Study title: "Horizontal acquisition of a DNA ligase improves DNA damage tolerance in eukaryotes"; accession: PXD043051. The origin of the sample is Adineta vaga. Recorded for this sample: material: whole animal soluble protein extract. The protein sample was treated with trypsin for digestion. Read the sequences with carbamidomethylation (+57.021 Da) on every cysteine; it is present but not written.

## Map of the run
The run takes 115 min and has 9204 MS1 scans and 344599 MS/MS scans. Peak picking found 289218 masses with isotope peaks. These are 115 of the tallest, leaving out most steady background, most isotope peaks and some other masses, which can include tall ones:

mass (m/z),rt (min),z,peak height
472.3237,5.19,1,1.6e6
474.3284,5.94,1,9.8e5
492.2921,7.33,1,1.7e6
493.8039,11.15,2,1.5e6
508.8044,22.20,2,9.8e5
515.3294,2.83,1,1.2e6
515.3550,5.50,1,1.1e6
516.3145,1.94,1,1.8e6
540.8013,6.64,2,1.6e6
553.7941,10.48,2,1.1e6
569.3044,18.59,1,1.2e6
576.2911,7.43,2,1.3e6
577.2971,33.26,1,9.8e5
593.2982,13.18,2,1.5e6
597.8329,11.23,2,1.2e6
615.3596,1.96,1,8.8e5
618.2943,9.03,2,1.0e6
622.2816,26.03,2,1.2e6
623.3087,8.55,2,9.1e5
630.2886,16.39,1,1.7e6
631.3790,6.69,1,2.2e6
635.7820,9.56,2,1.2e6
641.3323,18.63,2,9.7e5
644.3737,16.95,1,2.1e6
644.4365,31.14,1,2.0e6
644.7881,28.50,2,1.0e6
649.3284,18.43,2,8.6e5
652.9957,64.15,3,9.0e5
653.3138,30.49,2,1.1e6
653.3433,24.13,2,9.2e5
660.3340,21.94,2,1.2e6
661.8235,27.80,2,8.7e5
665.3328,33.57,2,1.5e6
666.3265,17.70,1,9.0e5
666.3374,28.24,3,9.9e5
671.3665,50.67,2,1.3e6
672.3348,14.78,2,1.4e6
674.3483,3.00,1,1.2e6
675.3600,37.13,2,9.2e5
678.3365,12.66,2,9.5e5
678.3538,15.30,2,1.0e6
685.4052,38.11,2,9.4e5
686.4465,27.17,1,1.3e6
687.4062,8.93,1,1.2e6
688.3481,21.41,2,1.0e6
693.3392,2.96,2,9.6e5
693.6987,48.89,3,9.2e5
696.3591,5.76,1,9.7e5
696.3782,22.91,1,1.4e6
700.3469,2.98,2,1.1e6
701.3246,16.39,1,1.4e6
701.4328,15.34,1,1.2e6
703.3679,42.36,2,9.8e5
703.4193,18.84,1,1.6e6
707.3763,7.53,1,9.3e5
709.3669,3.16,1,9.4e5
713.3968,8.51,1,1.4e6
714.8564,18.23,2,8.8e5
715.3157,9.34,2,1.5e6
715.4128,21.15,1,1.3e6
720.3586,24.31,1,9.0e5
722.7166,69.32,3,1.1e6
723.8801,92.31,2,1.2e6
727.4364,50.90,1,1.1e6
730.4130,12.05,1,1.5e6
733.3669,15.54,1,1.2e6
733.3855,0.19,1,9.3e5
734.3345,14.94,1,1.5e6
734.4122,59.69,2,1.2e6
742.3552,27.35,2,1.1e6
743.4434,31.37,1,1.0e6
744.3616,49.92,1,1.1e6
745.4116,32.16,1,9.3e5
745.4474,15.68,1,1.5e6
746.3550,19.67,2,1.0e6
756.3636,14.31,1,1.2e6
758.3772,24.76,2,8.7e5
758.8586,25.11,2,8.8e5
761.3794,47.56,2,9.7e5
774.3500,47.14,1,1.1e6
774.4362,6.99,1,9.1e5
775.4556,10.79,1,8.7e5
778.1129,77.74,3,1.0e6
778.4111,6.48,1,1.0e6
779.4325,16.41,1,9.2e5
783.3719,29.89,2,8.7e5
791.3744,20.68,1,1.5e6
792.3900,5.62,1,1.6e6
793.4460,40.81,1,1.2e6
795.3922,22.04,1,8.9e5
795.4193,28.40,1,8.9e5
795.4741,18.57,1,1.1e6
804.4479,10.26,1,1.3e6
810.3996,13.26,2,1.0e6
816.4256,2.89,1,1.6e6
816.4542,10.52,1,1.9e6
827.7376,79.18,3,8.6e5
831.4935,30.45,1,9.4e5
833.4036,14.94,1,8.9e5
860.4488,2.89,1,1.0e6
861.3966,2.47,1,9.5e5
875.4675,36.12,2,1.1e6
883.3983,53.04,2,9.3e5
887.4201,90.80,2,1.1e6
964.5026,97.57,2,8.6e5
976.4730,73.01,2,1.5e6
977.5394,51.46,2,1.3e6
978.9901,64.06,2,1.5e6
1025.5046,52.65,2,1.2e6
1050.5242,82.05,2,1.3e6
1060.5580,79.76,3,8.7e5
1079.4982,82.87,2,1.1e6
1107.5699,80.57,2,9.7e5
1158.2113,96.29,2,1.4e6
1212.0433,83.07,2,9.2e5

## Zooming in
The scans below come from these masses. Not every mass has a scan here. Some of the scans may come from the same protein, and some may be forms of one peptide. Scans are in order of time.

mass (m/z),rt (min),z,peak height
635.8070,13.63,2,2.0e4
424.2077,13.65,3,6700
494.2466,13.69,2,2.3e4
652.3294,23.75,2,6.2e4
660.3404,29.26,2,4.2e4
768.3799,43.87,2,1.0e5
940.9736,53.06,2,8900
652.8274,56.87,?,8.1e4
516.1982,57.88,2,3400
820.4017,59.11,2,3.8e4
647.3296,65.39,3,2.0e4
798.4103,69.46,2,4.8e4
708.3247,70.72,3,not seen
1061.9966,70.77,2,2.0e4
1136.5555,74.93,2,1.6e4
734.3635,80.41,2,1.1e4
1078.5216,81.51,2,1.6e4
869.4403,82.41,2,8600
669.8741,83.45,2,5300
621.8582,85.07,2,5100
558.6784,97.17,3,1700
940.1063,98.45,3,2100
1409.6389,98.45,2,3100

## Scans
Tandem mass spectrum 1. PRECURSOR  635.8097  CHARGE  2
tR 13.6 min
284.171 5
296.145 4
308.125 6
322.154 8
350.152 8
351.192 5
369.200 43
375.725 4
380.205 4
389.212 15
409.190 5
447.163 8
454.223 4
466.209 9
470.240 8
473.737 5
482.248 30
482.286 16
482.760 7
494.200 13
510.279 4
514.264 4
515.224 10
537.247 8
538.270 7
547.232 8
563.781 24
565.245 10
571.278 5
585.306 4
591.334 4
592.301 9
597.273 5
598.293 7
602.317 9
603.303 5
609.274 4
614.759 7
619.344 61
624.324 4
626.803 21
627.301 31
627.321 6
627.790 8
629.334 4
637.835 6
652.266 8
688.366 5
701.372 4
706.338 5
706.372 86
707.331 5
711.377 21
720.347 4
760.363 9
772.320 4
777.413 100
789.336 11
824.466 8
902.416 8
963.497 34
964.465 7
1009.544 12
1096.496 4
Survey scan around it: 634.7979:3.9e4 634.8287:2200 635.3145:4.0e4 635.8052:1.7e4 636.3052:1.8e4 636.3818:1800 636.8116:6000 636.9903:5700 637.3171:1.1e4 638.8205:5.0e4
Ranked matches:
1. SGYWASHLGHR, probability 99%
From: PHD-type domain-containing protein (XAT740_LOCUS17707, A0A814N4J9, Adineta ricciae)
Peak identities: y(7) at 777.413 | y(6) at 706.372 | y(5) at 619.344 | y(3) at 369.200 | y(8) at 963.497 | parent-NH3^2 at 627.301 | y(8)^2 at 482.248 | y(9)^2 at 563.781 | parent-H2O^2 at 626.803 | y(4) at 482.286 | y(7)^2 at 389.212 | b(4) at 494.200 | b(7) at 789.336 | b(5) at 565.245 | y(5)-NH3 at 602.317 | y(10)^2 at 592.301 | a(4) at 466.209 | b(6) at 652.266 | int(YW) at 350.152 | b(8) at 902.416 | b(5)-H2O at 547.232 | int(YW-CO) at 322.154 | a(5) at 537.247 | b(3) at 308.125 | y(6)-H2O at 688.366 | y(3)-H2O at 351.192 | y(8)-NH3^2 at 473.737 | y(7)-H2O^2 at 380.205 | b(10) at 1096.496

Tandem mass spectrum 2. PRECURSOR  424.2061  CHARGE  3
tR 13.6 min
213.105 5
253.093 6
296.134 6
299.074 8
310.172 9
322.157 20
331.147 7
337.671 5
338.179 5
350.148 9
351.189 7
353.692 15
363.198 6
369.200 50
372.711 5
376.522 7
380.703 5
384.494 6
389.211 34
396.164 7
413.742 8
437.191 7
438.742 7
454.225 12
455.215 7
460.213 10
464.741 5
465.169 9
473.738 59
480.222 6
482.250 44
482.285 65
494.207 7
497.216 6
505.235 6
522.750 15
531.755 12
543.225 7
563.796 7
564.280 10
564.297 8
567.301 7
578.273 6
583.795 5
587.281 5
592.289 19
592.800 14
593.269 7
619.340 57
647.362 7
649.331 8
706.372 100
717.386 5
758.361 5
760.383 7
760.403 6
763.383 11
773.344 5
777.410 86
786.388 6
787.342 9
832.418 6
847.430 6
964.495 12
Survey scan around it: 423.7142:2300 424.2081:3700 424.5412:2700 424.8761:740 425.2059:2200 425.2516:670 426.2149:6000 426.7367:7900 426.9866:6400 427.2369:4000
Same neutral mass as scan 1, in a different charge state and at about the same time. The peaks in common include scan 1's y(3), y(4), y(5), y(6), y(7), y(7)^2, y(8)^2 and y(10)^2.
Ranked matches:
1. SGYWASHLGHR, probability 99%
From: PHD-type domain-containing protein (XAT740_LOCUS17707, A0A814N4J9, Adineta ricciae)
Peak identities: y(6) at 706.372 | y(7) at 777.410 | y(4) at 482.285 | y(8)-NH3^2 at 473.738 | y(5) at 619.340 | y(3) at 369.200 | y(8)^2 at 482.250 | y(7)^2 at 389.211 | int(YW-CO) at 322.157 | y(10)^2 at 592.289 | y(6)^2 at 353.692 | int(YW) at 350.148 | y(5)^2 at 310.172 | b(4) at 494.207 | y(7)-NH3 at 760.383 | y(3)-H2O at 351.189 | int(ASH) at 296.134 | b(9)^2 at 480.222 | y(7)-NH3^2 at 380.703

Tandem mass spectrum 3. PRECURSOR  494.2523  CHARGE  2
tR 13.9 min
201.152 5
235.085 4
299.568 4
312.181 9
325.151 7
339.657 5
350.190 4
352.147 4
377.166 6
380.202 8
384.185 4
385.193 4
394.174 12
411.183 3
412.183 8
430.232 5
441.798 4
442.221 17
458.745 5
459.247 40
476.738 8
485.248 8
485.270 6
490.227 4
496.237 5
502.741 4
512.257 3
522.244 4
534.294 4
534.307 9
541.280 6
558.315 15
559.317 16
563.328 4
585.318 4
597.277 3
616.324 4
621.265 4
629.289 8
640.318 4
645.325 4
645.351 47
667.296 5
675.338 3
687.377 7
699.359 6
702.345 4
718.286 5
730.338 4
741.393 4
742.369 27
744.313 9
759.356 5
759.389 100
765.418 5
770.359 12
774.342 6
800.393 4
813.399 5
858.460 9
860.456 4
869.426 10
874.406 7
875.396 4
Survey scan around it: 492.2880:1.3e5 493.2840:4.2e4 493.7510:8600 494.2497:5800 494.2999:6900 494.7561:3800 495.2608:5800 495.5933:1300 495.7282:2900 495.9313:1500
Ranked matches:
1. EVNSVFHR, probability 99%
From: Uncharacterized protein (EDS130_LOCUS10681, A0A813Q3H4, Adineta ricciae)
Peak identities: y(6) at 759.389 | y(5) at 645.351 | y(3) at 459.247 | y(6)-NH3 at 742.369 | y(3)-NH3 at 442.221 | y(4) at 558.315 | y(7) at 858.460 | y(2) at 312.181 | y(6)^2 at 380.202 | parent-H2O^2 at 485.248 | b(4)-H2O at 412.183 | b(3)-H2O at 325.151 | y(4)-NH3 at 541.280 | b(7) at 813.399 | y(6)-H2O at 741.393

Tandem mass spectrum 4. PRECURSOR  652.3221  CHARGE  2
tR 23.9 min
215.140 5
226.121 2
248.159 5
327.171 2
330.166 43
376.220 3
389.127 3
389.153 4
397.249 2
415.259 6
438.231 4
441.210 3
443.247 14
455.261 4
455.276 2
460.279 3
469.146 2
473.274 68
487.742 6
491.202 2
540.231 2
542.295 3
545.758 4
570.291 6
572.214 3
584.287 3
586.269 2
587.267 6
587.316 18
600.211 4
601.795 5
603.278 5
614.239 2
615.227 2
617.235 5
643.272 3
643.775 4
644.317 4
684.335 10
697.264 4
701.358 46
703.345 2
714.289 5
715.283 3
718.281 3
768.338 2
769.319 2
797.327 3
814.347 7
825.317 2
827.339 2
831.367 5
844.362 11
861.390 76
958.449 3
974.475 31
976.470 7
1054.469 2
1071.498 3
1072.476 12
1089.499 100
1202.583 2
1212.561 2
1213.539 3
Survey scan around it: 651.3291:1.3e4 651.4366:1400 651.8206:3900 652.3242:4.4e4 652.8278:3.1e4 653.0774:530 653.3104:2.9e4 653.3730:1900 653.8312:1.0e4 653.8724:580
Ranked matches:
1. TIDLCNNPQTK, probability 99%
From: PHD-type domain-containing protein (XAT740_LOCUS17707, A0A814N4J9, Adineta ricciae)
Peak identities: y(9) at 1089.499 | y(7) at 861.390 | y(4) at 473.274 | y(6) at 701.358 | b(3) at 330.166 | y(8) at 974.475 | y(5) at 587.316 | b(4) at 443.247 | y(9)-NH3 at 1072.476 | y(7)-NH3 at 844.362 | y(6)-NH3 at 684.335 | b(7)-NH3 at 814.347 | y(8)^2 at 487.742 | y(5)-NH3 at 570.291 | b(7) at 831.367 | y(2) at 248.159 | b(2) at 215.140 | b(5) at 603.278 | y(10)^2 at 601.795 | y(4)-H2O at 455.261 | y(3) at 376.220 | y(9)-H2O at 1071.498 | int(CNN) at 389.127 | int(NPQT) at 441.210 | y(10) at 1202.583 | int(PQ) at 226.121

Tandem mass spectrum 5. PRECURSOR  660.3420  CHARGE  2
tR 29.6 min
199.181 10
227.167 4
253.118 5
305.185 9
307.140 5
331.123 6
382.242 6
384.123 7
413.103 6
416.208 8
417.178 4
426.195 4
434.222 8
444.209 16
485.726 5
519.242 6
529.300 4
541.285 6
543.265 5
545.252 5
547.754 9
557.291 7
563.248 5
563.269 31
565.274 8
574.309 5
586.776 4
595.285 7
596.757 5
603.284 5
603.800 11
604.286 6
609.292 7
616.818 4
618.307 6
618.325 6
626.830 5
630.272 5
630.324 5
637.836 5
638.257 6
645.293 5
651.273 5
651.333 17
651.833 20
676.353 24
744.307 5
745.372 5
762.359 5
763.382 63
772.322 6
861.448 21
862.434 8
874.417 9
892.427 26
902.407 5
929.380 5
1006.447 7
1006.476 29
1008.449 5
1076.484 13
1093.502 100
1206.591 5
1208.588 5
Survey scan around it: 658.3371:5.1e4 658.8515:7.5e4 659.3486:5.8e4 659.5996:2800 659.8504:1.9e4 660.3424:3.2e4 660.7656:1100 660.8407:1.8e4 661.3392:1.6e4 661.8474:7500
Ranked matches: unknown

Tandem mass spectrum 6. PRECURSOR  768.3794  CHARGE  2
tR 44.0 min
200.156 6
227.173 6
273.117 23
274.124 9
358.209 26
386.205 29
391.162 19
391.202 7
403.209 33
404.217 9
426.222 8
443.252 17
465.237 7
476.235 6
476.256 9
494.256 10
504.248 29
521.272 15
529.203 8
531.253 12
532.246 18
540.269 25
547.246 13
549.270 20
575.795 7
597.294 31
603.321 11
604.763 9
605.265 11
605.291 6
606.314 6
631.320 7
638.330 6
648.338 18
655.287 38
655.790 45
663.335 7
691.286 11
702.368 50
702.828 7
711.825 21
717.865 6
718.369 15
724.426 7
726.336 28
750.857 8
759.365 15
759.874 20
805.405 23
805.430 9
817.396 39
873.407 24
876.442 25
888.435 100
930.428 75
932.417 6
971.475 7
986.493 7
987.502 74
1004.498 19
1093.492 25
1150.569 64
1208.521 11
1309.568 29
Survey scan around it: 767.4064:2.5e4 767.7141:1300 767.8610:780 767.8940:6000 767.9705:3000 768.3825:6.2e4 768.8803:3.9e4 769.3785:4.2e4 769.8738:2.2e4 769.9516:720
Ranked matches:
1. ILTDYGFEGHPMR, probability 90%
From: NADH dehydrogenase [ubiquinone] iron-sulfur protein 3, mitochondrial (EDS130_LOCUS15626, A0A814HUT6, Adineta ricciae)
Peak identities: y(8) at 930.428 | y(11)^2+i at 655.790 | y(11)^2 at 655.287 | y(3) at 403.209 | y(5) at 597.294 | y(11) at 1309.568 | y(6) at 726.336 | y(4) at 540.269 | y(9) at 1093.492 | y(7) at 873.407 | y(12)^2 at 711.825 | int(GFEG) at 391.162 | b(4) at 443.252 | parent-H2O^2 at 759.365 | y(9)^2 at 547.246 | y(10) at 1208.521 | y(10)^2+i at 605.265 | y(10)^2 at 604.763 | b(6) at 663.335 | y(12)-H2O^2 at 702.828 | b(2) at 227.173 | b(5) at 606.314

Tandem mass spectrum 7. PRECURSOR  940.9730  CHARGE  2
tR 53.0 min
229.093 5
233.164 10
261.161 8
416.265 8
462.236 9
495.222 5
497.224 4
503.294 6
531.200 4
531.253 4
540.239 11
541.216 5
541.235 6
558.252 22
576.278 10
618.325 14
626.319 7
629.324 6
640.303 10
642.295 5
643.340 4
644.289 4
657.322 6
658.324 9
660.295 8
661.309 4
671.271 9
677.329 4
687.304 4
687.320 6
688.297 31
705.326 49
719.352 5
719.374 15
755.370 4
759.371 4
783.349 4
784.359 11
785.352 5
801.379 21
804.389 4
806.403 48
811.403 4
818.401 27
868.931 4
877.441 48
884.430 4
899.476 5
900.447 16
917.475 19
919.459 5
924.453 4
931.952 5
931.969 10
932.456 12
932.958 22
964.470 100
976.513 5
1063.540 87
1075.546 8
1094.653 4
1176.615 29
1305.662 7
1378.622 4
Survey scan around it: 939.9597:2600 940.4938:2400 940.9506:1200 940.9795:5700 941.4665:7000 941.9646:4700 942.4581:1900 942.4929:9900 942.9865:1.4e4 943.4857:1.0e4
Ranked matches:
1. FLSNNEIVSASTDSQLR, probability 99%
From: RING-type domain-containing protein (EDS130_LOCUS36380, A0A815LCR0, Adineta ricciae)
Peak identities: y(9) at 964.470 | y(10) at 1063.540 | b(6) at 705.326 | y(7) at 806.403 | y(8) at 877.441 | b(6)-NH3 at 688.297 | y(11) at 1176.615 | b(7) at 818.401 | parent-NH3^2+i at 932.958 | b(7)-NH3 at 801.379 | b(8) at 917.475 | b(8)-NH3 at 900.447 | y(6) at 719.374 | y(5) at 618.325 | parent-NH3^2 at 932.456 | b(5) at 576.278 | a(2) at 233.164 | parent-H2O^2 at 931.969 | b(4) at 462.236 | b(2) at 261.161 | y(3) at 416.265 | b(10) at 1075.546 | y(12) at 1305.662 | y(4) at 503.294 | int(NN) at 229.093 | b(8)-H2O at 899.476 | b(6)-H2O at 687.304 | a(6) at 677.329

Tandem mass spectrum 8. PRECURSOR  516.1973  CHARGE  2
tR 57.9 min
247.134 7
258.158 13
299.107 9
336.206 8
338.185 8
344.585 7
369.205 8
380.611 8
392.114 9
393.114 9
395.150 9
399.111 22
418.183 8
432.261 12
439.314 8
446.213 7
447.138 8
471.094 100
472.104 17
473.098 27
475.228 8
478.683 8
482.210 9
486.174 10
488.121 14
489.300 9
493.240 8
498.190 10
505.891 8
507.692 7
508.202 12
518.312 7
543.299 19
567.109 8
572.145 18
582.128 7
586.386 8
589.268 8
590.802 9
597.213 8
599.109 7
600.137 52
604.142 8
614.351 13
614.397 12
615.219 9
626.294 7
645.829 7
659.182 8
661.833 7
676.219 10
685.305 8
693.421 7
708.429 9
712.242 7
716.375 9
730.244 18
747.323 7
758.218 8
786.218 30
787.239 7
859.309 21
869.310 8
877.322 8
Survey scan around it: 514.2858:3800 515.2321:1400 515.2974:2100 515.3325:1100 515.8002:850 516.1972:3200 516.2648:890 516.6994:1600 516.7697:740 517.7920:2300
Ranked matches: none found

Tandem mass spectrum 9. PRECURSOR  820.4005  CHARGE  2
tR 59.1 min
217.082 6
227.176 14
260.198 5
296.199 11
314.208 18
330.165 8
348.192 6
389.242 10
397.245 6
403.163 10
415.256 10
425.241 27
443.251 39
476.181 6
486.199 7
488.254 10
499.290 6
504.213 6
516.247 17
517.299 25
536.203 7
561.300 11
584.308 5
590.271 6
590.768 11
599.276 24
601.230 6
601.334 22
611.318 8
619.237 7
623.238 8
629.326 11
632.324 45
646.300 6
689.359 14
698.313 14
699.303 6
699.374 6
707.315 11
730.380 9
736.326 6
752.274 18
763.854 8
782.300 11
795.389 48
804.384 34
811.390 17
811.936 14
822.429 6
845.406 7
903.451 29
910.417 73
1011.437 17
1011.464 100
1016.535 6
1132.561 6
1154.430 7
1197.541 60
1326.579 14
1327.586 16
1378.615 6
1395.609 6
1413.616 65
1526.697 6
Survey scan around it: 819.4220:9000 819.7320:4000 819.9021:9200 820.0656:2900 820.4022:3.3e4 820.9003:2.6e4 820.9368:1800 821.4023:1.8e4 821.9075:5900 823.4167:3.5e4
Ranked matches:
1. IISEWTDYDQEIK, probability 99%
From: PHD-type domain-containing protein (XAT740_LOCUS17707, A0A814N4J9, Adineta ricciae)
Peak identities: y(8) at 1011.464 | y(7) at 910.417 | y(11) at 1413.616 | y(9) at 1197.541 | y(6) at 795.389 | y(5) at 632.324 | b(4) at 443.251 | b(4)-H2O at 425.241 | y(4) at 517.299 | y(9)^2 at 599.276 | a(5) at 601.334 | b(3) at 314.208 | int(ISEW) at 516.247 | parent-H2O^2 at 811.390 | y(10)+i at 1327.586 | y(11)-H2O^2 at 698.313 | y(10) at 1326.579 | b(2) at 227.176 | b(3)-H2O at 296.199 | y(9)-NH3^2 at 590.768 | b(5) at 629.326 | y(11)^2 at 707.315 | a(4) at 415.256 | int(SEW) at 403.163 | y(3) at 389.242 | b(6) at 730.380 | b(5)-H2O at 611.318 | y(12)^2 at 763.854 | int(ISE) at 330.165 | int(YDQE) at 536.203 | b(7) at 845.406 | int(SEWT) at 504.213 | int(SE) at 217.082 | y(4)-H2O at 499.290 | y(12) at 1526.697 | y(9)-H2O^2 at 590.271 | y(11)-H2O at 1395.609 | y(2) at 260.198
Likely co-fragmented peptide: LFSCDLVDQSGEIR (2+), giving b(3) at 348.192 | y(5) at 561.300 | y(6) at 689.359 | y(7) at 804.384 | y(8) at 903.451 | y(9) at 1016.535

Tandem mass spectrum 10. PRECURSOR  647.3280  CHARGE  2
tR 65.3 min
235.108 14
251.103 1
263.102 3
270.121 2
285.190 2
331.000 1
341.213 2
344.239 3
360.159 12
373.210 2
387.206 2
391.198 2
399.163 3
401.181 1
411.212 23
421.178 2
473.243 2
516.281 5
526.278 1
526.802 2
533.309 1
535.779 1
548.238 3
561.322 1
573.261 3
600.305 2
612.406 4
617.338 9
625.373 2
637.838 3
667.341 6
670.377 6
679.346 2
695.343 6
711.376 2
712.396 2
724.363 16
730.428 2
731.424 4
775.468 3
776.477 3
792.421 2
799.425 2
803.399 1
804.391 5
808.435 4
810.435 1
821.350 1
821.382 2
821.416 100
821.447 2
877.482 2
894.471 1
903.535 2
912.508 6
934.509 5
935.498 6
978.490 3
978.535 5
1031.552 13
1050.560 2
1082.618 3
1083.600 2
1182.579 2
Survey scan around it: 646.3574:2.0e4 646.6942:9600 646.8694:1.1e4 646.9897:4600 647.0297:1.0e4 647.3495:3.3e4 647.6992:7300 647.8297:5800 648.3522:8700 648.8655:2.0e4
Ranked matches:
1. DFPLPGYTEVR, probability 99%
From: NADH dehydrogenase [ubiquinone] iron-sulfur protein 3, mitochondrial (EDS130_LOCUS15626, A0A814HUT6, Adineta ricciae)
Peak identities: y(7) at 821.416 | y(7)^2 at 411.212 | y(6) at 724.363 | a(2) at 235.108 | y(9) at 1031.552 | b(3) at 360.159 | y(5) at 667.341 | y(7)-NH3 at 804.391 | y(9)^2 at 516.281 | y(8) at 934.509 | b(2) at 263.102 | int(PGYTE) at 548.238 | b(4) at 473.243 | y(7)-H2O at 803.399

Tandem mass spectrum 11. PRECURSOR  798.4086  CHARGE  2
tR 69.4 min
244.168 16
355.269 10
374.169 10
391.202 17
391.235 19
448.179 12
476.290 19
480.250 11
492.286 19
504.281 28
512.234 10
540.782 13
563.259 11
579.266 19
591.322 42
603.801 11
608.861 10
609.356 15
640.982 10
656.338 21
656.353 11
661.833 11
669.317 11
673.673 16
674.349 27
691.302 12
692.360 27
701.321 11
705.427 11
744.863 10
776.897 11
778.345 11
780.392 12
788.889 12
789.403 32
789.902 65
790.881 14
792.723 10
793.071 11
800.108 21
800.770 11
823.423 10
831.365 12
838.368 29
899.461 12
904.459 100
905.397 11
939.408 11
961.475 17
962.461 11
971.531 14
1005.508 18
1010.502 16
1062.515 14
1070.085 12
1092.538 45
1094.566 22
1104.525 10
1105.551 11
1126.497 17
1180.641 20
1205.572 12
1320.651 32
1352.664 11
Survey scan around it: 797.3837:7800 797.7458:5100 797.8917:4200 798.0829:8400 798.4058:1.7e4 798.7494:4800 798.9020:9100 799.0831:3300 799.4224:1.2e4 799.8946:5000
Ranked matches:
1. KFDLSTPWETFPK, probability 99%
From: NADH dehydrogenase [ubiquinone] iron-sulfur protein 3, mitochondrial (EDS130_LOCUS15626, A0A814HUT6, Adineta ricciae)
Peak identities: y(7) at 904.459 | parent-NH3^2 at 789.902 | y(9) at 1092.538 | b(5) at 591.322 | y(11) at 1320.651 | b(7) at 789.403 | b(4) at 504.281 | b(6)-H2O at 674.349 | b(6) at 692.360 | y(4) at 492.286 | a(4) at 476.290 | y(3) at 391.235 | y(8) at 1005.508 | b(3) at 391.202 | y(2) at 244.168 | b(10) at 1205.572 | b(11) at 1352.664 | b(3)-NH3 at 374.169 | b(9) at 1104.525

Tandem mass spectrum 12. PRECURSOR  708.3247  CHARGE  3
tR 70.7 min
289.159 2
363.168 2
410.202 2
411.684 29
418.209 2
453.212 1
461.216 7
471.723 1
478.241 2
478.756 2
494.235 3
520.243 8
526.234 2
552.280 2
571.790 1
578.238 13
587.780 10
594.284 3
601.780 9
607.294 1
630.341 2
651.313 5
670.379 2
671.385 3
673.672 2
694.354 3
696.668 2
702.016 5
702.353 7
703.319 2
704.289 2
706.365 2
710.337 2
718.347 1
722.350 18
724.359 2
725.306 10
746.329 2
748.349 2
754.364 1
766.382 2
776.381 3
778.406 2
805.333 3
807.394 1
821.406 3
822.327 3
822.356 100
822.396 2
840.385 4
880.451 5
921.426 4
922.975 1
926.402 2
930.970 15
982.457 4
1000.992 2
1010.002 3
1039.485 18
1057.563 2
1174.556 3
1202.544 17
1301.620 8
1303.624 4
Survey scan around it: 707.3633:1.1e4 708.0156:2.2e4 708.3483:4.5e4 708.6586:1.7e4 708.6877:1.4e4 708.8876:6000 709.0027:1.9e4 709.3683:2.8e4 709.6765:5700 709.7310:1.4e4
Ranked matches:
1. DLDLHGAPYGYVPFCENR, probability 99%
From: PHD-type domain-containing protein (XAT740_LOCUS17707, A0A814N4J9, Adineta ricciae)
Peak identities: y(6) at 822.356 | y(6)^2 at 411.684 | b(10) at 1039.485 | b(7) at 722.350 | b(11) at 1202.544 | y(4) at 578.238 | y(5) at 725.306 | b(11)^2 at 601.780 | b(10)^2 at 520.243 | b(12) at 1301.620 | y(7)^2 at 461.216 | b(6) at 651.313 | y(7) at 921.426 | b(9) at 982.457 | y(6)-NH3 at 805.333 | a(7) at 694.354 | a(11) at 1174.556 | b(5) at 594.284 | y(3) at 418.209 | b(8)^2 at 410.202 | y(2) at 289.159

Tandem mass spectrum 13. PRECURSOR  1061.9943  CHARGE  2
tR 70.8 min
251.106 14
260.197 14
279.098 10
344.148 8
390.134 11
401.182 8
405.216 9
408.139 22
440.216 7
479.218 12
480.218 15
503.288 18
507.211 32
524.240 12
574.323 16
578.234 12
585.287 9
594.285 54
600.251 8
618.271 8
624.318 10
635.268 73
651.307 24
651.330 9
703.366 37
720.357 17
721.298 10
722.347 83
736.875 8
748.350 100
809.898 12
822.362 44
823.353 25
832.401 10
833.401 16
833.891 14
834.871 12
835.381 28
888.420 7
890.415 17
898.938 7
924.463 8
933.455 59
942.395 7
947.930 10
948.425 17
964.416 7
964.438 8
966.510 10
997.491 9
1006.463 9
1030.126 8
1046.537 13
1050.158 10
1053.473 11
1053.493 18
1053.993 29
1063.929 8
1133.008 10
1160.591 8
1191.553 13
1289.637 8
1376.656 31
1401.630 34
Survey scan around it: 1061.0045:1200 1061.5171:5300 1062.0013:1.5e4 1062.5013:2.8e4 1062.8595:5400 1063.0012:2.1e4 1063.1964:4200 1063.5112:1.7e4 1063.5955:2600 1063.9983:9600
The same neutral mass as scan 12, in a different charge state and at about the same time. Shared peaks include that scan's b(5), b(6), b(7), y(4) and y(6).
Ranked matches:
1. DLDLHGAPYGYVPFCENR, probability 90%
From: PHD-type domain-containing protein (XAT740_LOCUS17707, A0A814N4J9, Adineta ricciae)
Peak identities: b(7) at 722.347 | b(5) at 594.285 | y(6) at 822.362 | y(11) at 1401.630 | b(6) at 651.307 | y(15)^2 at 890.415 | y(16)^2+i at 948.425 | y(14)^2 at 833.891 | y(4) at 578.234 | parent-NH3^2 at 1053.473 | y(16)^2 at 947.930 | b(3) at 344.148 | y(3)-NH3 at 401.182 | b(9)-H2O at 964.438

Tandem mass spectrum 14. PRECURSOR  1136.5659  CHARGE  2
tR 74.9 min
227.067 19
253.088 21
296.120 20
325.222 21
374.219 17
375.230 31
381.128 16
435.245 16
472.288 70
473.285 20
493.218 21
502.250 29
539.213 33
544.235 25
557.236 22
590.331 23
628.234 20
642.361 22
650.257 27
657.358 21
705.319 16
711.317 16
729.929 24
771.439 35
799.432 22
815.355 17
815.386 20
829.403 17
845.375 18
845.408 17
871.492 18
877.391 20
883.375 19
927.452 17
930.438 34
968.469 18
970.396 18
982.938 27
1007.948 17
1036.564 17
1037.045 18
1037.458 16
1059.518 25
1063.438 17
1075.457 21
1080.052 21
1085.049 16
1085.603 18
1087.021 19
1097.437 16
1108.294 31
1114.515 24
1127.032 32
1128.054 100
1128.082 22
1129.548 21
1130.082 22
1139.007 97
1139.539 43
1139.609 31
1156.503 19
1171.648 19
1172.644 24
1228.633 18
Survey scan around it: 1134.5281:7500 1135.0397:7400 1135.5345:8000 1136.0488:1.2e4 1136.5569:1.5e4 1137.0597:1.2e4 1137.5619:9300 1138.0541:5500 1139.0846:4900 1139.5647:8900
Ranked matches:
1. DHTNAQFSSLADITAIDVPTR, probability 60%
2. something unlisted, probability 40%
From: NADH dehydrogenase [ubiquinone] iron-sulfur protein 3, mitochondrial (EDS130_LOCUS15626, A0A814HUT6, Adineta ricciae), if the peptide is right
Peak identities: parent-NH3^2 at 1128.054 | y(4) at 472.288 | y(7) at 771.439 | b(5) at 539.213 | b(6)-NH3 at 650.257 | y(11)+i at 1172.644 | y(11) at 1171.648 | b(8)-H2O at 883.375 | b(9)-H2O at 970.396

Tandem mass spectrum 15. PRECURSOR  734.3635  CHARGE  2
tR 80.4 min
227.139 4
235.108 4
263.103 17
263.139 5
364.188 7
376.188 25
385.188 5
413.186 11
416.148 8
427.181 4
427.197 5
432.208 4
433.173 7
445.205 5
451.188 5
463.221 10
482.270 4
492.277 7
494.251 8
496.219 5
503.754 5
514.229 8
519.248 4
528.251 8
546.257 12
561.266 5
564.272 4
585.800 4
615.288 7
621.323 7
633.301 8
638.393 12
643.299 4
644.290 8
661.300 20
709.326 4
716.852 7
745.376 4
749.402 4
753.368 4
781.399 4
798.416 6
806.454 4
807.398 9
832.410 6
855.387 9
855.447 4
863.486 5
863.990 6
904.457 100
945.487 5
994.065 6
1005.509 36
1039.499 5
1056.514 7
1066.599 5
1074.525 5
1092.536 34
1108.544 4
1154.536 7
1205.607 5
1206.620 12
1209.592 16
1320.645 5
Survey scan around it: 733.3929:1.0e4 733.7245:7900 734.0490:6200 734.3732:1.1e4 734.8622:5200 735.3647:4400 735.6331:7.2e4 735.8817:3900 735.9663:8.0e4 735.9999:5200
Against scan 11, the neutral mass is about 128.09 Da lighter. Recurring here: that scan's y(4), y(7), y(8), y(9) and y(11). Shifted by that mass: that scan's b(4) to 376.188 (b(3) here), b(5) to 463.221 (b(4) here), b(6) to 564.272 (b(5) here).
Ranked matches:
1. FDLSTPWETFPK, probability 99%
From: NADH dehydrogenase [ubiquinone] iron-sulfur protein 3, mitochondrial (EDS130_LOCUS15626, A0A814HUT6, Adineta ricciae)
Peak identities: y(7) at 904.457 | y(8) at 1005.509 | y(9) at 1092.536 | b(3) at 376.188 | int(PWETF) at 661.300 | b(2) at 263.103 | b(5)-H2O at 546.257 | b(4) at 463.221 | y(6) at 807.398 | y(8)-H2O^2 at 494.251 | int(TPWE) at 514.229 | y(4) at 492.277 | y(5) at 621.323 | b(4)-H2O at 445.205 | y(10) at 1205.607 | y(9)-H2O at 1074.525 | y(11) at 1320.645 | int(TPW) at 385.188 | b(5) at 564.272 | a(2) at 235.108 | b(6)-H2O at 643.299 | y(2)-NH3 at 227.139

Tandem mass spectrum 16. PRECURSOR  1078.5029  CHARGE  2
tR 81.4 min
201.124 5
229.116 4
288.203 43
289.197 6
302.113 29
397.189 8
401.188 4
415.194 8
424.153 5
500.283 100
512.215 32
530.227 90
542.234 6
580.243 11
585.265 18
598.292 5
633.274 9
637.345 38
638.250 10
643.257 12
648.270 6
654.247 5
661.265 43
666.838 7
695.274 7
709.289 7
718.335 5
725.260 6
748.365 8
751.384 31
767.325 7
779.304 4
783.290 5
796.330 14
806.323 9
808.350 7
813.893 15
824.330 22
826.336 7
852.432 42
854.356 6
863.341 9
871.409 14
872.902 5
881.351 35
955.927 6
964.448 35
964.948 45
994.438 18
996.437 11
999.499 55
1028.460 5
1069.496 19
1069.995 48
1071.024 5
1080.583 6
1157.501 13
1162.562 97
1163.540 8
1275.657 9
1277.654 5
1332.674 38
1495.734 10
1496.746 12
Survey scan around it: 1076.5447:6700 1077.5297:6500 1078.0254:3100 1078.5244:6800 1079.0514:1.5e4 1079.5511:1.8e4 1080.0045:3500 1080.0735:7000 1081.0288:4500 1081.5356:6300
Ranked matches: unknown

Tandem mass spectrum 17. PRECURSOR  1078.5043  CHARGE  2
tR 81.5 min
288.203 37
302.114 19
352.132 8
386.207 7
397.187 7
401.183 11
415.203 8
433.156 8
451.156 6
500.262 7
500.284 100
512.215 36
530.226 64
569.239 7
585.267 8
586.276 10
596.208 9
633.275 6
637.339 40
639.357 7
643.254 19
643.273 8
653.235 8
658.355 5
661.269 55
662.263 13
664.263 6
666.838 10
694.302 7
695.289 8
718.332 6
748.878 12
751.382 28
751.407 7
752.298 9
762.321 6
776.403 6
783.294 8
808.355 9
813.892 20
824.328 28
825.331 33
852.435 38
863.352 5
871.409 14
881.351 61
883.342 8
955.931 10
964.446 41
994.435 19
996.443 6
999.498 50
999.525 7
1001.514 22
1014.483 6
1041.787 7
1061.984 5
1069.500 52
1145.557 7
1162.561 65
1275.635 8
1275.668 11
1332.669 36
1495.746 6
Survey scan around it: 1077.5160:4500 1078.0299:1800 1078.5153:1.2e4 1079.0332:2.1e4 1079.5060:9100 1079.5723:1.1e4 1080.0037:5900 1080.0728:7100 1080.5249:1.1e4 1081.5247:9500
Ranked matches: no reliable match

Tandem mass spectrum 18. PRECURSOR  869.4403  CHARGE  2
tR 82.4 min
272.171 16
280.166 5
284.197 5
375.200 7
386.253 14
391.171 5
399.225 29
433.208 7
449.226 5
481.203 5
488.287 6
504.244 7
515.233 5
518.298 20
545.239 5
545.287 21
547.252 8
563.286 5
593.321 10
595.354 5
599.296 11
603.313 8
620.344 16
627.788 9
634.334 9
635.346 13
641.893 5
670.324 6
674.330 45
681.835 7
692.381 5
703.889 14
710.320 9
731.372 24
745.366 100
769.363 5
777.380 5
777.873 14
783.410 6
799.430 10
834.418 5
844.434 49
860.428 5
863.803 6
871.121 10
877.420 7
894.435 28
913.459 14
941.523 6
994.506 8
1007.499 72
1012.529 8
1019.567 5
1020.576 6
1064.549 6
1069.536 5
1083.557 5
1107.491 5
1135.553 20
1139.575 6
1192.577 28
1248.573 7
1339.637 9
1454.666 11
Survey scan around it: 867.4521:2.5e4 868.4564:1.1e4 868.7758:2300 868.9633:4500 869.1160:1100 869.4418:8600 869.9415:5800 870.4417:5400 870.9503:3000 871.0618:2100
Ranked matches:
1. ALVDFGQYVAECLPR, probability 99%
From: NADH dehydrogenase [ubiquinone] iron-sulfur protein 3, mitochondrial (EDS130_LOCUS15626, A0A814HUT6, Adineta ricciae)
Peak identities: y(6) at 745.366 | y(8) at 1007.499 | y(7) at 844.434 | y(5) at 674.330 | b(4) at 399.225 | y(10) at 1192.577 | b(8) at 894.435 | b(7) at 731.372 | y(4) at 545.287 | y(9) at 1135.553 | y(2) at 272.171 | y(12) at 1454.666 | y(11) at 1339.637 | b(6) at 603.313 | b(8)-NH3 at 877.420 | b(10) at 1064.549 | y(11)^2 at 670.324 | y(13)^2 at 777.380 | parent-H2O^2 at 860.428 | b(3) at 284.197

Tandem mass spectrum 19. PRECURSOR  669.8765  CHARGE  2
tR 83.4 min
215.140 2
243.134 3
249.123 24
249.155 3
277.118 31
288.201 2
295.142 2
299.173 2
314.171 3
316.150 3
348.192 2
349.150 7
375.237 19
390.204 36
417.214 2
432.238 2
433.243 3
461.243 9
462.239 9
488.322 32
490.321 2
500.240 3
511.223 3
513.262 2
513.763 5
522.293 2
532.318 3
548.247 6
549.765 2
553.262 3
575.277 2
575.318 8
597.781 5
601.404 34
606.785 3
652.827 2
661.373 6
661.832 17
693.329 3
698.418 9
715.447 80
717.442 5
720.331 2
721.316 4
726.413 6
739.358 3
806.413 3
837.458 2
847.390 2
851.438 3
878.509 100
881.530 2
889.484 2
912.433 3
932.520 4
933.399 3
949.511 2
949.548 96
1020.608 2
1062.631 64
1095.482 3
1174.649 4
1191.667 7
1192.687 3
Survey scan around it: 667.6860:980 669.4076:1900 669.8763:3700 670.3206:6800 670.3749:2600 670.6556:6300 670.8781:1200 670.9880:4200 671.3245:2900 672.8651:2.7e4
Ranked matches:
1. FELAYNLLSLR, probability 99%
From: NADH dehydrogenase [ubiquinone] iron-sulfur protein 3, mitochondrial (EDS130_LOCUS15626, A0A814HUT6, Adineta ricciae)
Peak identities: y(7) at 878.509 | y(8) at 949.548 | y(6) at 715.447 | y(9) at 1062.631 | b(3) at 390.204 | y(5) at 601.404 | y(4) at 488.322 | b(2) at 277.118 | a(2) at 249.123 | y(3) at 375.237 | b(4) at 461.243 | y(6)-NH3 at 698.418 | y(10) at 1191.667 | int(AYN) at 349.150 | parent-NH3^2 at 661.373 | y(10)-NH3 at 1174.649 | y(8)-NH3 at 932.520 | b(6)-NH3 at 721.316 | int(ELA) at 314.171 | a(4) at 433.243 | b(7) at 851.438 | int(EL) at 243.134 | int(EL-CO) at 215.140 | b(6)-H2O at 720.331 | int(LAY) at 348.192 | y(2) at 288.201

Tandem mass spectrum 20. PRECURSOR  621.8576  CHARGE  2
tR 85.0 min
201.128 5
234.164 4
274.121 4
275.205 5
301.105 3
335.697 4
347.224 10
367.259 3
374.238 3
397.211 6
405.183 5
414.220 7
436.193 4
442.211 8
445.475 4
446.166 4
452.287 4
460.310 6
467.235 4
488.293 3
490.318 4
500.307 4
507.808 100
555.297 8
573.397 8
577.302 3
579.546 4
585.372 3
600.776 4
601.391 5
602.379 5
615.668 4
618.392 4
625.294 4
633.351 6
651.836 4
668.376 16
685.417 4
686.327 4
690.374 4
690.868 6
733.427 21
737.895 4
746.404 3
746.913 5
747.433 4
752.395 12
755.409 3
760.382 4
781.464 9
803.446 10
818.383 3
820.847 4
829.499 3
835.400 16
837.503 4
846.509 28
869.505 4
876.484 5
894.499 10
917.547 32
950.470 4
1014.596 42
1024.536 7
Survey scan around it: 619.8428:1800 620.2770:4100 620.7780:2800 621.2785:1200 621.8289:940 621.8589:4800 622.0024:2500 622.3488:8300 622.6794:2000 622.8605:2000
Ranked matches:
1. DIPAICILLSK, probability 99%
From: DNA/RNA-binding protein Alba-like domain-containing protein (XAT740_LOCUS53112, A0A816DWR6, Adineta ricciae)
Peak identities: y(9)^2 at 507.808 | y(9) at 1014.596 | y(8) at 917.547 | y(7) at 846.509 | y(6) at 733.427 | int(PAICIL) at 668.376 | y(3) at 347.224 | int(PAICI) at 555.297 | y(5) at 573.397 | int(PAIC) at 442.211 | y(4) at 460.310 | b(4) at 397.211 | int(IC) at 274.121 | y(7)-NH3 at 829.499

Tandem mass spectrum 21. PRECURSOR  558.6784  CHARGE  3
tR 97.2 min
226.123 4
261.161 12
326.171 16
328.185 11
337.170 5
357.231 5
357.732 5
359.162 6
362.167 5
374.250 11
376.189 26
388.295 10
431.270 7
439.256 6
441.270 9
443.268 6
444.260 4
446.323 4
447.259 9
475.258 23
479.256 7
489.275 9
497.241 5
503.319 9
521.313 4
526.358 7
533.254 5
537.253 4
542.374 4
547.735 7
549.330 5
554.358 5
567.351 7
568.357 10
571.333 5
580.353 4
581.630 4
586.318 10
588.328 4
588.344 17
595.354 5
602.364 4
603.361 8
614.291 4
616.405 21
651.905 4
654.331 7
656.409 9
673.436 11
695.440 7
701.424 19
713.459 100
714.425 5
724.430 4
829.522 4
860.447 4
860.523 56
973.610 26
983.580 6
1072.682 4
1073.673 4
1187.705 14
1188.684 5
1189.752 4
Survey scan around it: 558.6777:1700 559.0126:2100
Ranked matches:
1. ILFLDVLFPLDLKK, probability 99%
From: PHD-type domain-containing protein (XAT740_LOCUS17707, A0A814N4J9, Adineta ricciae)
Peak identities: y(6) at 713.459 | y(7) at 860.523 | int(FLD) at 376.189 | y(8) at 973.610 | int(FLDV) at 475.258 | y(5) at 616.405 | b(6) at 701.424 | int(PLD) at 326.171 | y(10) at 1187.705 | int(LF) at 261.161 | int(LDV) at 328.185 | b(3) at 374.250 | y(3) at 388.295 | int(LFLD) at 489.275 | int(LDVL) at 441.270 | y(4) at 503.319 | int(PLDLK) at 567.351 | y(6)-H2O at 695.440 | int(PLDL) at 439.256 | y(6)^2 at 357.231 | y(9) at 1072.682 | b(5) at 602.364 | y(12)^2 at 724.430

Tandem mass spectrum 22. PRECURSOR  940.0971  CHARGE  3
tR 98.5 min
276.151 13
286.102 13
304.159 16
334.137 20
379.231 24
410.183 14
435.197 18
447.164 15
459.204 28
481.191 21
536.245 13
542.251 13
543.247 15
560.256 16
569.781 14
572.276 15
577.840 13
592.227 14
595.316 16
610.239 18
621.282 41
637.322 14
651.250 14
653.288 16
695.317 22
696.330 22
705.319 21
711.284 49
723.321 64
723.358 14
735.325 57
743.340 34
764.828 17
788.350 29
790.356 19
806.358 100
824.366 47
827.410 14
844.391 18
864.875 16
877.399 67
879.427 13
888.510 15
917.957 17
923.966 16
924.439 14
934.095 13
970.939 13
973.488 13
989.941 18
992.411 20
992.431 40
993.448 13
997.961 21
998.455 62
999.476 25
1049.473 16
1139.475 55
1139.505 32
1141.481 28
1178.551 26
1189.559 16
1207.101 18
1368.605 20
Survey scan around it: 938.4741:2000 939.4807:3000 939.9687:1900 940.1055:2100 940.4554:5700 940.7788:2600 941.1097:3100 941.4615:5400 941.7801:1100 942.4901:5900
Ranked matches:
1. TYTDELTPIASVCDLFDAANWMER, probability 99%
From: a variant or close relative of NADH dehydrogenase [ubiquinone] iron-sulfur protein 3, mitochondrial (EDS130_LOCUS15626, A0A814HUT6, Adineta ricciae)
Peak identities: y(6) at 806.358 | y(7) at 877.399 | b(6) at 723.321 | y(5) at 735.325 | b(7) at 824.366 | y(4) at 621.282 | y(8) at 992.431 | y(9) at 1139.505 | y(6)-H2O at 788.350 | y(17)^2 at 997.961 | b(6)-H2O at 705.319 | b(4) at 481.191 | int(FDA) at 334.137 | y(3) at 435.197 | b(5) at 610.239 | y(2) at 304.159 | b(5)-H2O at 592.227 | parent-H2O^3 at 934.095

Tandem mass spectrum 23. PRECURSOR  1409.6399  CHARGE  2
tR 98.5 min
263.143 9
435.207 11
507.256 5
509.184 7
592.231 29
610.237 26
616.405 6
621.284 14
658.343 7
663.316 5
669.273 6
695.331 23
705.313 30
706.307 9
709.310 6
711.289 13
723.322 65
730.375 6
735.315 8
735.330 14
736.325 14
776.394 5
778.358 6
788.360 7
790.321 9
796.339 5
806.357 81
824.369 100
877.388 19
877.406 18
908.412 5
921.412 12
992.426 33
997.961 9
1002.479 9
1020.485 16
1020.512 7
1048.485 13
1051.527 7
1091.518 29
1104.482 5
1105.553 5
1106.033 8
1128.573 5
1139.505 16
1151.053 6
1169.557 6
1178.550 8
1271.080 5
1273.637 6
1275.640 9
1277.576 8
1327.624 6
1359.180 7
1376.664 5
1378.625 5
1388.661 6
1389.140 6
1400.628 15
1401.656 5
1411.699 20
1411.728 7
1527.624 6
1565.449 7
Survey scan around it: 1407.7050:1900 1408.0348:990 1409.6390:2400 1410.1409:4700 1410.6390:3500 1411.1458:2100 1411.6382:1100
Same neutral mass as scan 22, in a different charge state and at about the same time. Recurring here: scan 22's y(3), y(4), y(5), y(6), y(7), y(8), y(9) and y(17)^2.
Ranked matches:
1. TYTDELTPIASVCDLFDAANWMER, probability 99%
From: a variant or close relative of NADH dehydrogenase [ubiquinone] iron-sulfur protein 3, mitochondrial (EDS130_LOCUS15626, A0A814HUT6, Adineta ricciae)
Peak identities: b(7) at 824.369 | y(6) at 806.357 | b(6) at 723.322 | y(8) at 992.426 | b(6)-H2O at 705.313 | b(5)-H2O at 592.231 | b(5) at 610.237 | a(6) at 695.331 | y(7) at 877.406 | y(9) at 1139.505 | parent-H2O^2 at 1400.628 | y(4) at 621.284 | y(5) at 735.330 | y(18)^2 at 1048.485 | b(8) at 921.412 | y(3) at 435.207 | y(17)^2 at 997.961 | y(22)^2 at 1277.576 | y(6)-H2O at 788.360 | b(12)-H2O at 1273.637 | y(12) at 1527.624 | y(20)^2 at 1169.557 | b(10) at 1105.553

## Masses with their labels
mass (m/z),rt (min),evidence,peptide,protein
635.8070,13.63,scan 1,SGYWASHLGHR,PHD-type domain-containing protein (A0A814N4J9)
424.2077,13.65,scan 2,SGYWASHLGHR,PHD-type domain-containing protein (A0A814N4J9)
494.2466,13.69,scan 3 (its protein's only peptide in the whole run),EVNSVFHR,Uncharacterized protein (A0A813Q3H4) (rests on one peptide)
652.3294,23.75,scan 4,TIDLCNNPQTK,PHD-type domain-containing protein (A0A814N4J9)
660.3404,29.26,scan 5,no label,-
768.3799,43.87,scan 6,ILTDYGFEGHPMR,"NADH dehydrogenase [ubiquinone] iron-sulfur protein 3, mitochondrial (A0A814HUT6)"
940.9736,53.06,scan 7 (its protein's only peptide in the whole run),FLSNNEIVSASTDSQLR,RING-type domain-containing protein (A0A815LCR0) (rests on one peptide)
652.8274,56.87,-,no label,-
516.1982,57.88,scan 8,no label,-
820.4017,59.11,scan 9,IISEWTDYDQEIK,PHD-type domain-containing protein (A0A814N4J9)
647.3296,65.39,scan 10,DFPLPGYTEVR,"NADH dehydrogenase [ubiquinone] iron-sulfur protein 3, mitochondrial (A0A814HUT6)"
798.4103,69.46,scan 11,KFDLSTPWETFPK,"NADH dehydrogenase [ubiquinone] iron-sulfur protein 3, mitochondrial (A0A814HUT6)"
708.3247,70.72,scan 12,DLDLHGAPYGYVPFCENR,PHD-type domain-containing protein (A0A814N4J9)
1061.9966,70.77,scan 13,DLDLHGAPYGYVPFCENR,PHD-type domain-containing protein (A0A814N4J9)
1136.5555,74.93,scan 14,DHTNAQFSSLADITAIDVPTR (uncertain),"NADH dehydrogenase [ubiquinone] iron-sulfur protein 3, mitochondrial (A0A814HUT6), if the peptide is right"
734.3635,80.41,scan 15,FDLSTPWETFPK,"NADH dehydrogenase [ubiquinone] iron-sulfur protein 3, mitochondrial (A0A814HUT6)"
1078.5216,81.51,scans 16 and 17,no label,-
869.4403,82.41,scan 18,ALVDFGQYVAECLPR,"NADH dehydrogenase [ubiquinone] iron-sulfur protein 3, mitochondrial (A0A814HUT6)"
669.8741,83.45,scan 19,FELAYNLLSLR,"NADH dehydrogenase [ubiquinone] iron-sulfur protein 3, mitochondrial (A0A814HUT6)"
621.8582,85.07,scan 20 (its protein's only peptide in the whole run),DIPAICILLSK,DNA/RNA-binding protein Alba-like domain-containing protein (A0A816DWR6) (rests on one peptide)
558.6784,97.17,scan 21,ILFLDVLFPLDLKK,PHD-type domain-containing protein (A0A814N4J9)
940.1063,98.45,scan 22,TYTDELTPIASVCDLFDAANWMER,"a variant or close relative of NADH dehydrogenase [ubiquinone] iron-sulfur protein 3, mitochondrial (A0A814HUT6)"
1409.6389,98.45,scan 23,TYTDELTPIASVCDLFDAANWMER,"a variant or close relative of NADH dehydrogenase [ubiquinone] iron-sulfur protein 3, mitochondrial (A0A814HUT6)"

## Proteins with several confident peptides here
- Scans 1, 2, 4, 9, 12, 13 and 21: 5 peptides of PHD-type domain-containing protein (XAT740_LOCUS17707, A0A814N4J9, Adineta ricciae). These scans cover residues 2504-2517, 2536-2553, 2564-2574, 2653-2663 and 2673-2685 of its 2726 residues.
- Scans 6, 10, 11, 15, 18, 19, 22 and 23: 7 peptides of NADH dehydrogenase [ubiquinone] iron-sulfur protein 3, mitochondrial (EDS130_LOCUS15626, A0A814HUT6, Adineta ricciae) or of its close relatives. Scan 14 may belong here too.